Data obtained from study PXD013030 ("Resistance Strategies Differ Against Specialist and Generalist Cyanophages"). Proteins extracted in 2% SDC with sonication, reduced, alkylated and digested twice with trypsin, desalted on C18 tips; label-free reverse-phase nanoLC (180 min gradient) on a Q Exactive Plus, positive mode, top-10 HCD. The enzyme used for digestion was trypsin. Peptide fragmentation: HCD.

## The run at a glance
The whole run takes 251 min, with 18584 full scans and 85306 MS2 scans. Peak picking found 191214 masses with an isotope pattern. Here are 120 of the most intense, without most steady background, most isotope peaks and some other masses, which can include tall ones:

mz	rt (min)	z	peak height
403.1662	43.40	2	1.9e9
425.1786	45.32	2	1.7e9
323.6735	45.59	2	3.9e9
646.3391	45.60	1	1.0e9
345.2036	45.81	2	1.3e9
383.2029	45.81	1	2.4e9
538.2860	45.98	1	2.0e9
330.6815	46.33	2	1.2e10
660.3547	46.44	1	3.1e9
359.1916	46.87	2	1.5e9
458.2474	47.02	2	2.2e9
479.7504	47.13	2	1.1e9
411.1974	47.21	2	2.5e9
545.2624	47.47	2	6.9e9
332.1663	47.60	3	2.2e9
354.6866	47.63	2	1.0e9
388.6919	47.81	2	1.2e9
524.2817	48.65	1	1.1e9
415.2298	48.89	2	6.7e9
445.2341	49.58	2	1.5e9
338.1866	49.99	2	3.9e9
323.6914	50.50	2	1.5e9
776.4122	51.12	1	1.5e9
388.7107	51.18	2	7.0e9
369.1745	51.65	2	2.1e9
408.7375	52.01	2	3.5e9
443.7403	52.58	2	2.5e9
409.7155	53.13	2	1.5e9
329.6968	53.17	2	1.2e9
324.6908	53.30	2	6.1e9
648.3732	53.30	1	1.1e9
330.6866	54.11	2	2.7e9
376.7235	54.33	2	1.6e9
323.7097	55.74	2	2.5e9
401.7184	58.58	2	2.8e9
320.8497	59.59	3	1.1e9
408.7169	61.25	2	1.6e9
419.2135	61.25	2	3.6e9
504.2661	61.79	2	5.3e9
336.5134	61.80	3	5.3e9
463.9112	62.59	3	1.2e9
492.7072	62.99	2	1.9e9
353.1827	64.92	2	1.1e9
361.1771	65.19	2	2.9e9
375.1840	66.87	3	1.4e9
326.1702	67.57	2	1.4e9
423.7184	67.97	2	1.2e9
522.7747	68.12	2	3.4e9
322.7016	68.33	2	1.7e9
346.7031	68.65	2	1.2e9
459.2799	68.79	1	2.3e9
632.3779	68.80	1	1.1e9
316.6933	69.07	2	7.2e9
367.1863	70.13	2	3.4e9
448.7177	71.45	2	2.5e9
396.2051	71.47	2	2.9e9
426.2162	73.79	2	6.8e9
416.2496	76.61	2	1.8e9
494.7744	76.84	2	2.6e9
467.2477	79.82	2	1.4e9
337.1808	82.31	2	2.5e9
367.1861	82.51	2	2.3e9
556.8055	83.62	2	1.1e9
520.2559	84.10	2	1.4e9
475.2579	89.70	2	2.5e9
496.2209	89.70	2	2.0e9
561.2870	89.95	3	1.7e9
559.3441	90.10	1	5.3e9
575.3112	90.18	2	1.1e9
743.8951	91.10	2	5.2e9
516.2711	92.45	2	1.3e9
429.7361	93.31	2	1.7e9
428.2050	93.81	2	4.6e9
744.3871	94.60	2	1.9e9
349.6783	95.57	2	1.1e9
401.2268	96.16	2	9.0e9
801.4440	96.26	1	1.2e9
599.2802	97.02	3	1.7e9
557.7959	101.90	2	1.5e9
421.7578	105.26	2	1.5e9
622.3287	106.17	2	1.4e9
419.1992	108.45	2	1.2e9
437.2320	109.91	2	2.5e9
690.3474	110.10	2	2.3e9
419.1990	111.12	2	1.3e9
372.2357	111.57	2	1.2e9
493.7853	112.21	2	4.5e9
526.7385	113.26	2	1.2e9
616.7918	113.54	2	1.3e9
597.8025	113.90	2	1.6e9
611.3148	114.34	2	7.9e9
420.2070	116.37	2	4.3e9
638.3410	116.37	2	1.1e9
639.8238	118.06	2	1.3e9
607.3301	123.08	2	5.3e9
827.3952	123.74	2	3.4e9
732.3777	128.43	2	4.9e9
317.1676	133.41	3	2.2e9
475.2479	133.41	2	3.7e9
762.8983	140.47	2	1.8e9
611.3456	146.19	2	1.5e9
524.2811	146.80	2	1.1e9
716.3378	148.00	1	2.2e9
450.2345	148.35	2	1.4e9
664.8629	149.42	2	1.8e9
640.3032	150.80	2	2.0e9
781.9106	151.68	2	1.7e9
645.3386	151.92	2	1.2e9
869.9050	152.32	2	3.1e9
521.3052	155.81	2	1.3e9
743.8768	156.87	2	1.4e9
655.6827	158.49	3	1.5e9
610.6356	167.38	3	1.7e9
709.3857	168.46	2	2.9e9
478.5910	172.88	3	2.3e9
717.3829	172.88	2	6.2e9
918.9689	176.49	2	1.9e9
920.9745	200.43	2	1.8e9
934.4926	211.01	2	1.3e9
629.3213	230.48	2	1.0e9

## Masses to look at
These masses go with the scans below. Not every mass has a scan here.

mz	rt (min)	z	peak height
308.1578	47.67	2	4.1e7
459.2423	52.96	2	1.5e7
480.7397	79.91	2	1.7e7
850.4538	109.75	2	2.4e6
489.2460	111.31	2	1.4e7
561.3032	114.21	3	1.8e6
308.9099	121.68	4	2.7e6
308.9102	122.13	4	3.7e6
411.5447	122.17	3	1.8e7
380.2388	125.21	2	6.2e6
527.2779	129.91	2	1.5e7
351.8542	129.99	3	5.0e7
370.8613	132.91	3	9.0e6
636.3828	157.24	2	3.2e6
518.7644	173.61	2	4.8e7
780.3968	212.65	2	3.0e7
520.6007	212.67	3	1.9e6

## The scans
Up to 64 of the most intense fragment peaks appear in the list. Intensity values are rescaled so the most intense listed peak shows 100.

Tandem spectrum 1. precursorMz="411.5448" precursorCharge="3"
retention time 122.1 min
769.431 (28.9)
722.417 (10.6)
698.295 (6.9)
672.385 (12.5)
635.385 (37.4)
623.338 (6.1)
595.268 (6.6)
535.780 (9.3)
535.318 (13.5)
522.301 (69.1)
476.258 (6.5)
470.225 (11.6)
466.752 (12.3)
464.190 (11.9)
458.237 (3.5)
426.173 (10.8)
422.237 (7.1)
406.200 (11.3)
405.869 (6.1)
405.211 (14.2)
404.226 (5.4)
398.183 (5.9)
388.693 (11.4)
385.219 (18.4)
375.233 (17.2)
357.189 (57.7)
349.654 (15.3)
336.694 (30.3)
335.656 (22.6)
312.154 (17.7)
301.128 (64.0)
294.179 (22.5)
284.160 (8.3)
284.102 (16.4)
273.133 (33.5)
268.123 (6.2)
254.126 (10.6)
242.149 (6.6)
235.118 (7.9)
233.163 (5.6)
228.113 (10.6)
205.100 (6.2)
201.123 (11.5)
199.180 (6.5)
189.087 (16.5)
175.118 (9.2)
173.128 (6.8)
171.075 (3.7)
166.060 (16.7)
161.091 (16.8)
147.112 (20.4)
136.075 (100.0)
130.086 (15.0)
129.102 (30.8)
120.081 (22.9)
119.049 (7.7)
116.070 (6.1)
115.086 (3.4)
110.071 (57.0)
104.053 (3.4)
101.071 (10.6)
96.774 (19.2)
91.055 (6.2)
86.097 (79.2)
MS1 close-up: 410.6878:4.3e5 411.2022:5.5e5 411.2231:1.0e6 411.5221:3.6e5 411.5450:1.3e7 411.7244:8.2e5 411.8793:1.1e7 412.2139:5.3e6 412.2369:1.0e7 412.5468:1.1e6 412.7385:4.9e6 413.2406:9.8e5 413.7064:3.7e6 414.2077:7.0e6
Peptide call: YHYPHLQFK (99%)
Matched peaks: 86.097 -> imm. L/I, 101.071 -> imm. Q, 110.071 -> imm. H, 120.081 -> imm. F, 129.102 -> y1-18, 130.086 -> y1-17, 136.075 -> imm. Y, 147.112 -> y1, 235.118 -> PH internal, 242.149 -> LQ internal, 273.133 -> a2, 294.179 -> y2, 301.128 -> b2, 336.694 -> y5^2, 349.654 -> b5^2, 357.189 -> y8^3, 385.219 -> y6^2, 398.183 -> HYP internal, 404.226 -> y3-18, 405.211 -> y3-17, 405.869 -> p-17^3, 406.200 -> b6^2, 422.237 -> y3, 458.237 -> y7-17^2, 464.190 -> b3, 466.752 -> y7^2, 470.225 -> b7^2, 476.258 -> PHLQ internal, 535.318 -> y4, 672.385 -> y5, 698.295 -> b5, 769.431 -> y6

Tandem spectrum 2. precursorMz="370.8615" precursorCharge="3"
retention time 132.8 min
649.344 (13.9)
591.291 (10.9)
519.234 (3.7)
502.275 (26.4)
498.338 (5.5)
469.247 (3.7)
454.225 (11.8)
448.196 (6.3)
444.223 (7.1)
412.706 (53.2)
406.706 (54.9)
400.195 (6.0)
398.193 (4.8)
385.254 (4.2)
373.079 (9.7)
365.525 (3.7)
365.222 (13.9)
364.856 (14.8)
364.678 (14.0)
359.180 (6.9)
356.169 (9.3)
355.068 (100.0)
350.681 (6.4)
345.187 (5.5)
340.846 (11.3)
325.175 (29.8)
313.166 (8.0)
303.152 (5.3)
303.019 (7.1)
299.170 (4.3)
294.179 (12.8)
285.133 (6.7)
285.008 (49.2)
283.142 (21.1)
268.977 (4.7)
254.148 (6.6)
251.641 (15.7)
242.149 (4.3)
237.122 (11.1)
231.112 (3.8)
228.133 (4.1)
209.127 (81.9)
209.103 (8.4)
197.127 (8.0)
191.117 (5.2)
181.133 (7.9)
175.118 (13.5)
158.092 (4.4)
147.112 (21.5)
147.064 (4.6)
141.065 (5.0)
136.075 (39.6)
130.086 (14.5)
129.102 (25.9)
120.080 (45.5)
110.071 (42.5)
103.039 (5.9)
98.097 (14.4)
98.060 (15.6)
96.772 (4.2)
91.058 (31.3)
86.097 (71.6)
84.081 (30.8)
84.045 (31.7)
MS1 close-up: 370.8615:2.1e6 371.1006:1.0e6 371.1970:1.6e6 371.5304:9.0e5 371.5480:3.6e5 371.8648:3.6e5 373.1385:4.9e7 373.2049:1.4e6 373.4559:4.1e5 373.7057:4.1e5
Peptide call: [Carbamidomethyl]-QIYFHAFK (70%); else something unlisted (30%)
Matched peaks: 84.045 -> imm. Q-17, 84.081 -> imm. K-17, 86.097 -> imm. L/I, 110.071 -> imm. H, 120.080 -> imm. F, 129.102 -> y1-18, 130.086 -> y1-17, 136.075 -> imm. Y, 147.112 -> y1, 158.092 -> a1, 209.103 -> HA internal, 251.641 -> y4^2, 285.133 -> FH internal, 294.179 -> y2, 299.170 -> b2, 325.175 -> y5^2, 356.169 -> FHA internal, 364.678 -> b5-18^2, 364.856 -> p-18^3, 398.193 -> y6-17^2, 400.195 -> b6-18^2, 406.706 -> y6^2, 444.223 -> b3-18, 448.196 -> YFH internal, 502.275 -> y4, 519.234 -> YFHA internal, 591.291 -> b4-18, 649.344 -> y5

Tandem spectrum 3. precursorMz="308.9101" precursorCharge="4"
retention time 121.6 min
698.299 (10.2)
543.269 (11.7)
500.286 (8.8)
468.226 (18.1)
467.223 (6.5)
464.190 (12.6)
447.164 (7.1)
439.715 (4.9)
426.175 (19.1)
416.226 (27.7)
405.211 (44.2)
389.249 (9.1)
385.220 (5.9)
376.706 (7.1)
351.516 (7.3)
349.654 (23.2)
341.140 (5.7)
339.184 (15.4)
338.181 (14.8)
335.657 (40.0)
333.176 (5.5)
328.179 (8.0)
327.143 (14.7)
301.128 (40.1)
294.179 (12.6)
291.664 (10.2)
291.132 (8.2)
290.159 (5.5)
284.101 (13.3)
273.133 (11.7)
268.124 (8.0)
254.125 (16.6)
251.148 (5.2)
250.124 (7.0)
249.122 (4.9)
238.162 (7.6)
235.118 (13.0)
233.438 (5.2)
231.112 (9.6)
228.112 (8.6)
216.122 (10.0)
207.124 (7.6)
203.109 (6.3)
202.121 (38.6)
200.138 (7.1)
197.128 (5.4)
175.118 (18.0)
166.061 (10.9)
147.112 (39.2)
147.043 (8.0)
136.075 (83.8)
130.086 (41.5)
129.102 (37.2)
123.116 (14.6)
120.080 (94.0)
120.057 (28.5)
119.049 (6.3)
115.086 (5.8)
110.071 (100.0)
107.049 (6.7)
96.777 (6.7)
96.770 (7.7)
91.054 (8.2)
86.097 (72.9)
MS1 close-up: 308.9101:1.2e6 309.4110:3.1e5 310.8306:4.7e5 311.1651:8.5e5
The same neutral mass as scan 1, in a different charge state. Recurring here: that scan's b2, b3, b5, b5^2, y1, y2 and y6^2.
Peptide call: YHYPHLQFK (99%)
Matched peaks: 86.097 -> imm. L/I, 110.071 -> imm. H, 120.080 -> imm. F, 129.102 -> y1-18, 130.086 -> y1-17, 136.075 -> imm. Y, 147.112 -> y1, 203.109 -> y3-17^2, 207.124 -> PH-28 internal, 233.438 -> b5^3, 235.118 -> PH internal, 251.148 -> HL internal, 273.133 -> a2, 294.179 -> y2, 301.128 -> b2, 328.179 -> y5-17^2, 349.654 -> b5^2, 376.706 -> y6-17^2, 385.220 -> y6^2, 405.211 -> y3-17, 464.190 -> b3, 698.299 -> b5

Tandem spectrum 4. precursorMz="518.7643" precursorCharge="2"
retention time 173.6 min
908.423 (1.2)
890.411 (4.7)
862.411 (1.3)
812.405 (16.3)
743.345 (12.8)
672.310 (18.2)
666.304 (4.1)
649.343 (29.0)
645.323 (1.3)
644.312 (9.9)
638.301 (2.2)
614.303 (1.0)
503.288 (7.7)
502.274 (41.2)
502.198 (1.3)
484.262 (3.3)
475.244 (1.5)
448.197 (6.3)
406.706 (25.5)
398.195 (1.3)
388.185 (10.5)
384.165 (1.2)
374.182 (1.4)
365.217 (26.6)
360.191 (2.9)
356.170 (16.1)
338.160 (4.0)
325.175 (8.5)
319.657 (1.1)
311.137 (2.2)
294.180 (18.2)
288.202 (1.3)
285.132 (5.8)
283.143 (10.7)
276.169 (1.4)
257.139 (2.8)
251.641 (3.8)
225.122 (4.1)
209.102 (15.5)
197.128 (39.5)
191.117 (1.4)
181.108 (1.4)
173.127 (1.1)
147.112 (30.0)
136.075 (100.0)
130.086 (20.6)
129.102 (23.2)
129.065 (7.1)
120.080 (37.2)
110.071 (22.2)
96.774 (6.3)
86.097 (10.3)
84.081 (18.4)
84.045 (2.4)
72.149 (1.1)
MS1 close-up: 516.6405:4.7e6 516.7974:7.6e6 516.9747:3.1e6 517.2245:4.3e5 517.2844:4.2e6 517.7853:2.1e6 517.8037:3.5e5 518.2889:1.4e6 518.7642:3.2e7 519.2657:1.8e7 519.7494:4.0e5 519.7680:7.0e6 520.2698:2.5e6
Peptide call: [Gln->pyro-Glu]-QIYFHAFK (99%)
Matched peaks: 84.045 -> a1, 84.081 -> imm. K-17, 86.097 -> imm. L/I, 110.071 -> imm. H, 120.080 -> imm. F, 129.102 -> y1-18, 130.086 -> y1-17, 136.075 -> imm. Y, 147.112 -> y1, 181.108 -> HA-28 internal, 197.128 -> a2, 209.102 -> HA internal, 225.122 -> b2, 251.641 -> y4^2, 257.139 -> FH-28 internal, 276.169 -> y2-18, 283.143 -> YF-28 internal, 285.132 -> FH internal, 294.180 -> y2, 311.137 -> YF internal, 325.175 -> y5^2, 356.170 -> FHA internal, 360.191 -> a3, 365.217 -> y3, 388.185 -> b3, 398.195 -> y6-17^2, 406.706 -> y6^2, 448.197 -> YFH internal, 484.262 -> y4-18, 502.274 -> y4, 644.312 -> a5, 649.343 -> y5, 672.310 -> b5, 743.345 -> b6, 812.405 -> y6, 890.411 -> b7

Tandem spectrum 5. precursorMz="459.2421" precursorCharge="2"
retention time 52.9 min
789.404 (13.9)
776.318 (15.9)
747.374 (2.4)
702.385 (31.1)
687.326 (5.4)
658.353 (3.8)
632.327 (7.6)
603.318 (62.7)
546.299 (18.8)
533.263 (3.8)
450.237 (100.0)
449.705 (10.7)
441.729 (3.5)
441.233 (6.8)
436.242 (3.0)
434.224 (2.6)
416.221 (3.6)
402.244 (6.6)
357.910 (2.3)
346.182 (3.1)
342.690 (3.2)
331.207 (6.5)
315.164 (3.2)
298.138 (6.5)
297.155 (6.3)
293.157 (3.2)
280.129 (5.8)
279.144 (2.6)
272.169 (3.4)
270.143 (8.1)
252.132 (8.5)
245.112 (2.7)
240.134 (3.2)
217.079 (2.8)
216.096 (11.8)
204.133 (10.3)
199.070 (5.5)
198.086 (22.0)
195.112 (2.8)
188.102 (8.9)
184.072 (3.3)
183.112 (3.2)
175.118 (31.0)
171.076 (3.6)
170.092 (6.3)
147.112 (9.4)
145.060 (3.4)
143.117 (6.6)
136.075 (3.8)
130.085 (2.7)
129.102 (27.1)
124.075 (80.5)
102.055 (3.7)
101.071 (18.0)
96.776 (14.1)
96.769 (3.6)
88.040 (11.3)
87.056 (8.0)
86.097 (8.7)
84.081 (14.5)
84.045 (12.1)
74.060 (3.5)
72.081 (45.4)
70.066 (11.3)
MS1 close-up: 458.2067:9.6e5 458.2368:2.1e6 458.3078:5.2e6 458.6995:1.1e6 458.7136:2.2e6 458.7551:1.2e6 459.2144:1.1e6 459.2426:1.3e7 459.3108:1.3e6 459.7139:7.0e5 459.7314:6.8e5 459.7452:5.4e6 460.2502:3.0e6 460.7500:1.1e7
Peptide call: QSVGSGAGVR (99%)
Matched peaks: 72.081 -> imm. V, 84.045 -> imm. Q-17, 101.071 -> a1, 145.060 -> GS internal, 175.118 -> y1, 188.102 -> a2, 198.086 -> b2-18, 199.070 -> b2-17, 216.096 -> b2, 293.157 -> y7-18^2, 297.155 -> b3-18, 298.138 -> b3-17, 315.164 -> b3, 331.207 -> y3, 342.690 -> y8-18^2, 402.244 -> y4, 450.237 -> p-18^2, 546.299 -> y6, 603.318 -> y7, 702.385 -> y8

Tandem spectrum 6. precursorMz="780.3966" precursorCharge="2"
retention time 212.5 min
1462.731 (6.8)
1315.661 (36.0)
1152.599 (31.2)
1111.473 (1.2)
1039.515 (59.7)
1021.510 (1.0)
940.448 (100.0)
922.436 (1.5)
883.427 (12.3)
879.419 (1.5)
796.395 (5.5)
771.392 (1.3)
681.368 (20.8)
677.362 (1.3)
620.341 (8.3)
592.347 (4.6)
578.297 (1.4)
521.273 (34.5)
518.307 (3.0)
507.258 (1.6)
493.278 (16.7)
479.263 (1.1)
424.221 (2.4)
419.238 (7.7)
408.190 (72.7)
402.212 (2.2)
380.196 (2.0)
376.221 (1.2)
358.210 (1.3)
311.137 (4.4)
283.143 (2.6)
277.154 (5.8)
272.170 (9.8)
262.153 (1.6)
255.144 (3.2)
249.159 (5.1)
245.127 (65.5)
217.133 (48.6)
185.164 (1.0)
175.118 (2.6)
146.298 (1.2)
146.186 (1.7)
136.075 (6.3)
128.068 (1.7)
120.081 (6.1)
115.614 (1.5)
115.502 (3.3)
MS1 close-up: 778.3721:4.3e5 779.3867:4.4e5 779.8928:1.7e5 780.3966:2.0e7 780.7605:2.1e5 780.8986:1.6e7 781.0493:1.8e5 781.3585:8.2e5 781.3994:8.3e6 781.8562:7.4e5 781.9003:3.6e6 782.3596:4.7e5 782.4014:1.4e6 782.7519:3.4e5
Peptide call: PFYLVGSDYVFPR (99%)
Matched peaks: 120.081 -> imm. F, 136.075 -> imm. Y, 175.118 -> y1, 217.133 -> a2, 245.127 -> b2, 249.159 -> YL-28 internal, 255.144 -> y2-17, 272.170 -> y2, 277.154 -> YL internal, 283.143 -> FY-28 internal, 311.137 -> FY internal, 376.221 -> YLV internal, 380.196 -> a3, 402.212 -> y3-17, 408.190 -> b3, 419.238 -> y3, 424.221 -> FYL internal, 493.278 -> a4, 507.258 -> YVFP internal, 518.307 -> y4, 521.273 -> b4, 592.347 -> a5, 620.341 -> b5, 677.362 -> b6, 681.368 -> y5, 771.392 -> p-18^2, 796.395 -> y6, 879.419 -> b8, 883.427 -> y7, 922.436 -> y8-18, 940.448 -> y8, 1021.510 -> y9-18, 1039.515 -> y9, 1152.599 -> y10, 1315.661 -> y11, 1462.731 -> y12

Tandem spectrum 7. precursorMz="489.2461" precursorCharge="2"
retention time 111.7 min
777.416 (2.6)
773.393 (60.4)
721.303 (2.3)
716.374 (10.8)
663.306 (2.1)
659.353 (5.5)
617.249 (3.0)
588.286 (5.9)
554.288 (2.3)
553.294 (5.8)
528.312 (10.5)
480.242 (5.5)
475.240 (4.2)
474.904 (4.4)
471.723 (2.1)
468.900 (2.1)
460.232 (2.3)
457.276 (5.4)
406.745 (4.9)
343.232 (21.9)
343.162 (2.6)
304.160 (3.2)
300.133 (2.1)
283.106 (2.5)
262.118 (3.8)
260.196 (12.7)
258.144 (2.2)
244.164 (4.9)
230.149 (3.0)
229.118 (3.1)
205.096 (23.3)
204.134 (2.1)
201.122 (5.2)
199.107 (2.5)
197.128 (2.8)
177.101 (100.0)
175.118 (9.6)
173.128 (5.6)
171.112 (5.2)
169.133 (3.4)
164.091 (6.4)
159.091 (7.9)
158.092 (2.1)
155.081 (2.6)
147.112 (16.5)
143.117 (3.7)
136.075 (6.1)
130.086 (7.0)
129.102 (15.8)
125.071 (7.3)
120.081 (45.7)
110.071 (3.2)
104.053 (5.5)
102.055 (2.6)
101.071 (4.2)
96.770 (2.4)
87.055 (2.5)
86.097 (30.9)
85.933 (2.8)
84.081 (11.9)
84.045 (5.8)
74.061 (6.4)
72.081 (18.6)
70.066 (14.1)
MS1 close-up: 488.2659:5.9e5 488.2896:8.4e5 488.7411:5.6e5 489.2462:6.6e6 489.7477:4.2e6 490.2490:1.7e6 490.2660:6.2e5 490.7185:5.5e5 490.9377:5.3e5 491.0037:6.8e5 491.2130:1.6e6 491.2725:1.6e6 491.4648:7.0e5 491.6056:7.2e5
Peptide call: GFGGMANPVK (99%)
Matched peaks: 70.066 -> imm. P, 72.081 -> imm. V, 84.081 -> imm. K-17, 87.055 -> imm. N, 104.053 -> imm. M, 120.081 -> imm. F, 129.102 -> y1-18, 130.086 -> y1-17, 147.112 -> y1, 169.133 -> PV-28 internal, 177.101 -> a2, 197.128 -> PV internal, 205.096 -> b2, 262.118 -> b3, 343.232 -> y3, 457.276 -> y4, 480.242 -> p-18^2, 528.312 -> y5, 617.249 -> b7-18, 659.353 -> y6, 716.374 -> y7, 773.393 -> y8

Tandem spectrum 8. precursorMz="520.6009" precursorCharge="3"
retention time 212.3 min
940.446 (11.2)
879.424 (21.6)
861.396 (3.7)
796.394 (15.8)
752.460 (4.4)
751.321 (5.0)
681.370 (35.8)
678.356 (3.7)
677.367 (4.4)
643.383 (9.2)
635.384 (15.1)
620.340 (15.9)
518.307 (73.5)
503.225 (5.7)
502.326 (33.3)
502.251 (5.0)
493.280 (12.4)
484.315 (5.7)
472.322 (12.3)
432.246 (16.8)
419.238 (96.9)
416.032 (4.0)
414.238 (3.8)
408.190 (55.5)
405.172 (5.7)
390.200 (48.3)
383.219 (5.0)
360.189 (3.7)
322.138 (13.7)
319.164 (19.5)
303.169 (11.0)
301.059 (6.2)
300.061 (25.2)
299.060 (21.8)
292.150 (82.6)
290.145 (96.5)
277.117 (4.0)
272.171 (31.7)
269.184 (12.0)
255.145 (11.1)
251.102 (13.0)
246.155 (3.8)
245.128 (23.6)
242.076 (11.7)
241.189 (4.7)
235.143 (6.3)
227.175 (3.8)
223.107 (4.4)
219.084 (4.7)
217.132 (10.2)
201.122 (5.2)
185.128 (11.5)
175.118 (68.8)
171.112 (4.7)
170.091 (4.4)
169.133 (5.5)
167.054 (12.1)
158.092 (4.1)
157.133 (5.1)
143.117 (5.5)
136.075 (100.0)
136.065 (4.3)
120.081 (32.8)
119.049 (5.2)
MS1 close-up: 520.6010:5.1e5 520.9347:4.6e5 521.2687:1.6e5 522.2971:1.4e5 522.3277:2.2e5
Same neutral mass as scan 6, at another charge and at about the same time. Shared peaks include that scan's b8, y1, y2, y3, y4, y5, y6 and y8.
Peptide call: PFYLVGSDYVFPR (99%)
Matched peaks: 120.081 -> imm. F, 136.075 -> imm. Y, 158.092 -> y1-17, 175.118 -> y1, 217.132 -> a2, 245.128 -> b2, 255.145 -> y2-17, 272.171 -> y2, 408.190 -> b3, 419.238 -> y3, 518.307 -> y4, 620.340 -> b5, 677.367 -> b6, 681.370 -> y5, 796.394 -> y6, 879.424 -> b8, 940.446 -> y8

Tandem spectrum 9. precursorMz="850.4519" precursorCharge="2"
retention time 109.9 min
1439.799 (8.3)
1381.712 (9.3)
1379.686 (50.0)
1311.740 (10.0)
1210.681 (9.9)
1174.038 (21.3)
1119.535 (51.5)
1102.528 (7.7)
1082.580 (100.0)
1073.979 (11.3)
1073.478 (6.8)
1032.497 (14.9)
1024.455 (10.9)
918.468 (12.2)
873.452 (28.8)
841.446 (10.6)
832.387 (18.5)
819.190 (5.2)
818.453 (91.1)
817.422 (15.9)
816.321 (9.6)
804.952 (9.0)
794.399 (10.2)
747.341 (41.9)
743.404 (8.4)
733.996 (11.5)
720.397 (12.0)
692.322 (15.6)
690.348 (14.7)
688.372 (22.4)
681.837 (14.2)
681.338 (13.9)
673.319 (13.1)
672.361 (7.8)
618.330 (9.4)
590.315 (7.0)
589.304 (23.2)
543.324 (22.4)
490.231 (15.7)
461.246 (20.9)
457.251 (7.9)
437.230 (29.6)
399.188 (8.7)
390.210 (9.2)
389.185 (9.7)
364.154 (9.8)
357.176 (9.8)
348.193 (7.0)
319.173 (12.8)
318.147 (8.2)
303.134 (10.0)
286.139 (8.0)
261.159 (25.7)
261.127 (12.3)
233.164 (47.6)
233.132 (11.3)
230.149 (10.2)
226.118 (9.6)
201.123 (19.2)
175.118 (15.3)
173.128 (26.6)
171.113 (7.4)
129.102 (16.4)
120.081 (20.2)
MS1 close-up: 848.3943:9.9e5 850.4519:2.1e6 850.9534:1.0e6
Peptide call: M[Oxidation]IGATKPLEAEPGTIR (99%)
Matched peaks: 175.118 -> y1, 233.132 -> a2, 261.127 -> b2, 318.147 -> b3, 389.185 -> b4, 490.231 -> b5, 543.324 -> y5, 618.330 -> b6, 672.361 -> y6, 720.397 -> y14^2, 743.404 -> y7, 818.453 -> p-64^2, 841.446 -> p-18^2, 1082.580 -> y10, 1210.681 -> y11, 1311.740 -> y12, 1439.799 -> y14

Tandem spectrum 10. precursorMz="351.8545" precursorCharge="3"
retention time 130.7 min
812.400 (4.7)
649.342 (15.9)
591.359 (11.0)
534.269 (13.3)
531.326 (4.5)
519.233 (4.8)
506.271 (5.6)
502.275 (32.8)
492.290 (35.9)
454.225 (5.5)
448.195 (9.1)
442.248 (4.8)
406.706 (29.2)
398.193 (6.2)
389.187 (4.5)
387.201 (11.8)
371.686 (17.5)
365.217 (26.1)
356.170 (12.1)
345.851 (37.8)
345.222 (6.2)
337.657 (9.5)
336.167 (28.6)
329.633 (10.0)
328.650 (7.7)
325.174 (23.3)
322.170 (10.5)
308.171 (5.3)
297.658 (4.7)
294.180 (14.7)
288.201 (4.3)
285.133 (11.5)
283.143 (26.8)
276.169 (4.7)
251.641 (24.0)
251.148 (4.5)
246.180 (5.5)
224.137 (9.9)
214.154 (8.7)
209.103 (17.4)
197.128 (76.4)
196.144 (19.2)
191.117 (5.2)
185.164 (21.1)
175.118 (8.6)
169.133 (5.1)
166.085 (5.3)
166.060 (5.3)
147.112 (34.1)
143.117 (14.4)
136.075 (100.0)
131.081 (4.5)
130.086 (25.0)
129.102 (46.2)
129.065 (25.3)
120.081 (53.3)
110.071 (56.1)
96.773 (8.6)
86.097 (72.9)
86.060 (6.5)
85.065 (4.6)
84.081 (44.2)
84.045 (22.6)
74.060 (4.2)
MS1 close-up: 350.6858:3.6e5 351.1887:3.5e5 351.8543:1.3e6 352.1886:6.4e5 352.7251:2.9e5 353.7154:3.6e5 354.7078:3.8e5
Against scan 4, this peptide measures about 17.03 Da heavier. Shared peaks include scan 4's y2, y3, y4, y4^2, y5, y5^2, y6 and y6^2.
Peptide call: QIYFHAFK (99%)
Matched peaks: 74.060 -> y1^2, 84.045 -> imm. Q-17, 84.081 -> imm. K-17, 86.097 -> imm. L/I, 110.071 -> imm. H, 120.081 -> imm. F, 129.102 -> y1-18, 130.086 -> y1-17, 136.075 -> imm. Y, 147.112 -> y1, 209.103 -> HA internal, 214.154 -> a2, 224.137 -> b2-18, 251.641 -> y4^2, 276.169 -> y2-18, 285.133 -> FH internal, 294.180 -> y2, 325.174 -> y5^2, 336.167 -> b5-18^2, 345.851 -> p-18^3, 356.170 -> FHA internal, 365.217 -> y3, 371.686 -> b6-18^2, 387.201 -> b3-18, 398.193 -> y6-17^2, 406.706 -> y6^2, 448.195 -> YFH internal, 454.225 -> b7^2, 502.275 -> y4, 519.233 -> YFHA internal, 534.269 -> b4-18, 649.342 -> y5, 812.400 -> y6

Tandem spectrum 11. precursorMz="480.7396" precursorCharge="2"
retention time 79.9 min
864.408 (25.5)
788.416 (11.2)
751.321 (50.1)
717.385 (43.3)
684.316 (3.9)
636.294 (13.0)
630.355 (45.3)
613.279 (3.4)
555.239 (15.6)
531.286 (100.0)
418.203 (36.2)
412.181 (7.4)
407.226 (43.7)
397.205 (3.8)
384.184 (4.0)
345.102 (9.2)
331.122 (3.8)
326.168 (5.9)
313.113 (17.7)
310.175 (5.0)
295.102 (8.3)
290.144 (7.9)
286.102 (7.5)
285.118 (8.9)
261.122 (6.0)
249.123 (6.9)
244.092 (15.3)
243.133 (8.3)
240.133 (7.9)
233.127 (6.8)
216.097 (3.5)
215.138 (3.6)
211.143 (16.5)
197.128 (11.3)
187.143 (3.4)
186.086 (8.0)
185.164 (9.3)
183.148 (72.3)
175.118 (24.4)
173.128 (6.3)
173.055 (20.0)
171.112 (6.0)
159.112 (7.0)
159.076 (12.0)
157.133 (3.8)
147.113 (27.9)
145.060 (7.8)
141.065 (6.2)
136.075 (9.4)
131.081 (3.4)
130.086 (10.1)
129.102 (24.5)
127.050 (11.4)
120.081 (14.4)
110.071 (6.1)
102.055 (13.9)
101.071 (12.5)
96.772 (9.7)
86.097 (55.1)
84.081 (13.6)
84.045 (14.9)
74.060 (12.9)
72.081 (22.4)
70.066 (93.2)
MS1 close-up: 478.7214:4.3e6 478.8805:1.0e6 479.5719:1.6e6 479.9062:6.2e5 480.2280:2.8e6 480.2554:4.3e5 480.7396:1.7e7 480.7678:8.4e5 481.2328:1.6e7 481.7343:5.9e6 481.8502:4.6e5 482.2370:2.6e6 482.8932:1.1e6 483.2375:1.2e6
Peptide call: GDASVLQDR (99%)
Matched peaks: 72.081 -> imm. V, 84.045 -> imm. Q-17, 86.097 -> imm. L/I, 101.071 -> imm. Q, 145.060 -> a2, 173.055 -> b2, 175.118 -> y1, 216.097 -> a3, 244.092 -> b3, 290.144 -> y2, 313.113 -> b4-18, 331.122 -> b4, 412.181 -> b5-18, 418.203 -> y3, 531.286 -> y4, 630.355 -> y5, 717.385 -> y6, 788.416 -> y7

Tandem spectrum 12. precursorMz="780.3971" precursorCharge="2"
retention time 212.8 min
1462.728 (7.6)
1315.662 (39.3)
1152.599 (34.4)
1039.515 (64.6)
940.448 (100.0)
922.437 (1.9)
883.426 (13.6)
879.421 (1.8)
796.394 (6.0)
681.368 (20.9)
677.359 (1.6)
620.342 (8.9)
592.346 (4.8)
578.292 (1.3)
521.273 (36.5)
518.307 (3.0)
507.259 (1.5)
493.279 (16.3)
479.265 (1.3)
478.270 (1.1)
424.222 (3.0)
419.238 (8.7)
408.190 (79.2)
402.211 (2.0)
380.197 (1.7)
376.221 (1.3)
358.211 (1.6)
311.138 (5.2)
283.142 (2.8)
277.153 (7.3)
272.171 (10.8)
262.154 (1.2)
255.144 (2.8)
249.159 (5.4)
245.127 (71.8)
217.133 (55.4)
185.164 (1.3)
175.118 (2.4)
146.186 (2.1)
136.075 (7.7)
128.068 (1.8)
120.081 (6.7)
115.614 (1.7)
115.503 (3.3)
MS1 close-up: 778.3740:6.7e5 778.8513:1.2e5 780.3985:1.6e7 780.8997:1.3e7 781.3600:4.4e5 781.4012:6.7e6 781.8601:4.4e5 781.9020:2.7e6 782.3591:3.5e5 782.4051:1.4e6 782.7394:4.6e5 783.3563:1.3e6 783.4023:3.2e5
The same precursor as scan 6 and at about the same time. Shared peaks include that scan's y5, y6, y7, y8, y9, y10, y11 and y12.
Peptide call: PFYLVGSDYVFPR (99%)
Matched peaks: 120.081 -> imm. F, 136.075 -> imm. Y, 175.118 -> y1, 217.133 -> a2, 245.127 -> b2, 249.159 -> YL-28 internal, 255.144 -> y2-17, 272.171 -> y2, 277.153 -> YL internal, 283.142 -> FY-28 internal, 311.138 -> FY internal, 376.221 -> YLV internal, 380.197 -> a3, 402.211 -> y3-17, 408.190 -> b3, 419.238 -> y3, 424.222 -> FYL internal, 493.279 -> a4, 507.259 -> YVFP internal, 518.307 -> y4, 521.273 -> b4, 592.346 -> a5, 620.342 -> b5, 677.359 -> b6, 681.368 -> y5, 796.394 -> y6, 879.421 -> b8, 883.426 -> y7, 922.437 -> y8-18, 940.448 -> y8, 1039.515 -> y9, 1152.599 -> y10, 1315.662 -> y11, 1462.728 -> y12

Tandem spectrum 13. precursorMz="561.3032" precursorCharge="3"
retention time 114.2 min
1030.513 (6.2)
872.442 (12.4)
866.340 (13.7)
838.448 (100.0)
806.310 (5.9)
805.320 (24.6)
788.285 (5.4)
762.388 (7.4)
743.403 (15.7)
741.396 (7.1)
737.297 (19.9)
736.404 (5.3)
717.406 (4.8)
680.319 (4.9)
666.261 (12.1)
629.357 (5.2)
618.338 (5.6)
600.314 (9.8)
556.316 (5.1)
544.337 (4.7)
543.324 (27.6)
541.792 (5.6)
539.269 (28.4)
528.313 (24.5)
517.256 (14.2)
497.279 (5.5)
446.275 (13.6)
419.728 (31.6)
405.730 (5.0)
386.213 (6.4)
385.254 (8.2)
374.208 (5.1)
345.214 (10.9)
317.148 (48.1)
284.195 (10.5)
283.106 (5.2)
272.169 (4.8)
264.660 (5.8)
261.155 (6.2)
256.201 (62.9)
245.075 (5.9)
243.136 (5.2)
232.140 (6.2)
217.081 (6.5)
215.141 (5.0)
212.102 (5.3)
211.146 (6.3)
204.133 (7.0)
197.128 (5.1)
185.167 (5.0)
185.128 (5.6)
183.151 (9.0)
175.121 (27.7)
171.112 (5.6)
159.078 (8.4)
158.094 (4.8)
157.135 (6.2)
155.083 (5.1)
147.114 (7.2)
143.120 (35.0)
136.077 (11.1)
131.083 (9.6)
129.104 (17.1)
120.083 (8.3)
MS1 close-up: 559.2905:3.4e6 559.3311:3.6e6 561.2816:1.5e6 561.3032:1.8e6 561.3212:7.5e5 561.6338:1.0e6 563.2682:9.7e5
Peptide call: M[Oxidation]IGAT[Dehydrated]KPLEAEPGTIR (35%); else something unlisted (65%)
Matched peaks: 158.094 -> y1-17, 175.121 -> y1, 197.128 -> b2-64, 272.169 -> y5^2, 405.730 -> b8^2, 446.275 -> y4, 541.792 -> y10^2, 543.324 -> y5, 600.314 -> b6, 743.403 -> y7, 872.442 -> y8

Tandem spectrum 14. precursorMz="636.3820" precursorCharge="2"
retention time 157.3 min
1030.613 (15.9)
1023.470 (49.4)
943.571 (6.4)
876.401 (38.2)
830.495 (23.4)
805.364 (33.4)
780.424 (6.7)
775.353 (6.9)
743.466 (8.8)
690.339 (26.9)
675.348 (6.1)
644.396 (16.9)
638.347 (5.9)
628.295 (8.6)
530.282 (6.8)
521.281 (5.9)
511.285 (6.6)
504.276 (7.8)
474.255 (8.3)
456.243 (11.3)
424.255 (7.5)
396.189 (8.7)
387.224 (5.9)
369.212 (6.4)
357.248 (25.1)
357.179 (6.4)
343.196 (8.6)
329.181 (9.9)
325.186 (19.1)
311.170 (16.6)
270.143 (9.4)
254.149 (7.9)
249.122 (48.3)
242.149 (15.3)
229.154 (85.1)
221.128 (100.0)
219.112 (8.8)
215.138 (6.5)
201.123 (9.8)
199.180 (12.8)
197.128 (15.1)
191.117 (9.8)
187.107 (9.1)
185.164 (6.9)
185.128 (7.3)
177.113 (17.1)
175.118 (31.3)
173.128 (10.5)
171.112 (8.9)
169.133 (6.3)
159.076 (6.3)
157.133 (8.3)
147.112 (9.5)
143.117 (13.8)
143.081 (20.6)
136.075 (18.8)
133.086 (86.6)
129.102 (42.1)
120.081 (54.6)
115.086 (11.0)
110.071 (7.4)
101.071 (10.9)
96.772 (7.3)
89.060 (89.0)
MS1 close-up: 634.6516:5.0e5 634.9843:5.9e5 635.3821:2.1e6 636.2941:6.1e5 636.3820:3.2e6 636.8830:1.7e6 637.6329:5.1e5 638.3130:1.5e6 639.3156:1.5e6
Peptide call: AAVSLSVSTVKPL (99%)
Matched peaks: 115.086 -> a2, 143.081 -> b2, 229.154 -> y2, 242.149 -> b3, 311.170 -> b4-18, 329.181 -> b4, 357.248 -> y3, 387.224 -> VSLS internal, 424.255 -> b5-18, 511.285 -> b6-18, 644.396 -> y6, 743.466 -> y7, 830.495 -> y8, 943.571 -> y9, 1030.613 -> y10

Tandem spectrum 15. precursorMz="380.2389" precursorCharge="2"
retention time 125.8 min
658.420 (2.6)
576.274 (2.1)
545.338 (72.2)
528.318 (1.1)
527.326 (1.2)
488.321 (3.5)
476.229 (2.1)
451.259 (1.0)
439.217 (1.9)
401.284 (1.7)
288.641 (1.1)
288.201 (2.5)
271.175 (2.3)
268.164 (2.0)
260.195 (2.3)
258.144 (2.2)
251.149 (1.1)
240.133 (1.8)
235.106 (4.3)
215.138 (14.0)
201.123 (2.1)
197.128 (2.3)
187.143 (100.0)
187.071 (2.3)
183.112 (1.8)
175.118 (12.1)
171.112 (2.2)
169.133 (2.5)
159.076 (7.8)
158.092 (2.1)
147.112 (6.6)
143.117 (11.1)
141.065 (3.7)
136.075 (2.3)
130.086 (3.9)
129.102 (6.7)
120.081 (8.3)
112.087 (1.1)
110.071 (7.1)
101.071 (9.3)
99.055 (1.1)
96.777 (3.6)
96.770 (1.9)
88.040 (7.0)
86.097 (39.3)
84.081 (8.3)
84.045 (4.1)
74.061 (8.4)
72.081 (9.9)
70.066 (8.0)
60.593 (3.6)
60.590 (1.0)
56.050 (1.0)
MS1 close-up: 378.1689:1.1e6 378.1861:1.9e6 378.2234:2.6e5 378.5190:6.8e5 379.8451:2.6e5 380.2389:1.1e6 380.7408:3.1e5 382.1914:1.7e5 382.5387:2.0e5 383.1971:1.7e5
Peptide call: TLGSLLR (95%)
Matched peaks: 74.061 -> a1, 86.097 -> imm. L/I, 112.087 -> imm. R-17, 143.117 -> LG-28 internal, 158.092 -> y1-17, 171.112 -> LG internal, 175.118 -> y1, 183.112 -> SL-18 internal, 187.143 -> a2, 197.128 -> b2-18, 201.123 -> SL internal, 215.138 -> b2, 240.133 -> LGS-18 internal, 258.144 -> LGS internal, 271.175 -> y2-17, 288.201 -> y2, 401.284 -> y3, 488.321 -> y4, 527.326 -> y5-18, 528.318 -> y5-17, 545.338 -> y5, 658.420 -> y6

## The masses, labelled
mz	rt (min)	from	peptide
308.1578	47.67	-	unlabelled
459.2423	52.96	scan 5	QSVGSGAGVR
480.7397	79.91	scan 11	GDASVLQDR
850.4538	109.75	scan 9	M[Oxidation]IGATKPLEAEPGTIR
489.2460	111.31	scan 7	GFGGMANPVK
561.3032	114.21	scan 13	M[Oxidation]IGAT[Dehydrated]KPLEAEPGTIR (only a guess)
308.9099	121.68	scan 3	YHYPHLQFK
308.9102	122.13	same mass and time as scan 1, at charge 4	YHYPHLQFK
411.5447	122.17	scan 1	YHYPHLQFK
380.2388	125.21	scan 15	TLGSLLR
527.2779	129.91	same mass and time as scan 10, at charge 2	QIYFHAFK
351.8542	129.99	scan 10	QIYFHAFK
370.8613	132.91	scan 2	[Carbamidomethyl]-QIYFHAFK (uncertain)
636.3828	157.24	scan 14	AAVSLSVSTVKPL
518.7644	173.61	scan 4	[Gln->pyro-Glu]-QIYFHAFK
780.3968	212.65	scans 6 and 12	PFYLVGSDYVFPR
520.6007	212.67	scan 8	PFYLVGSDYVFPR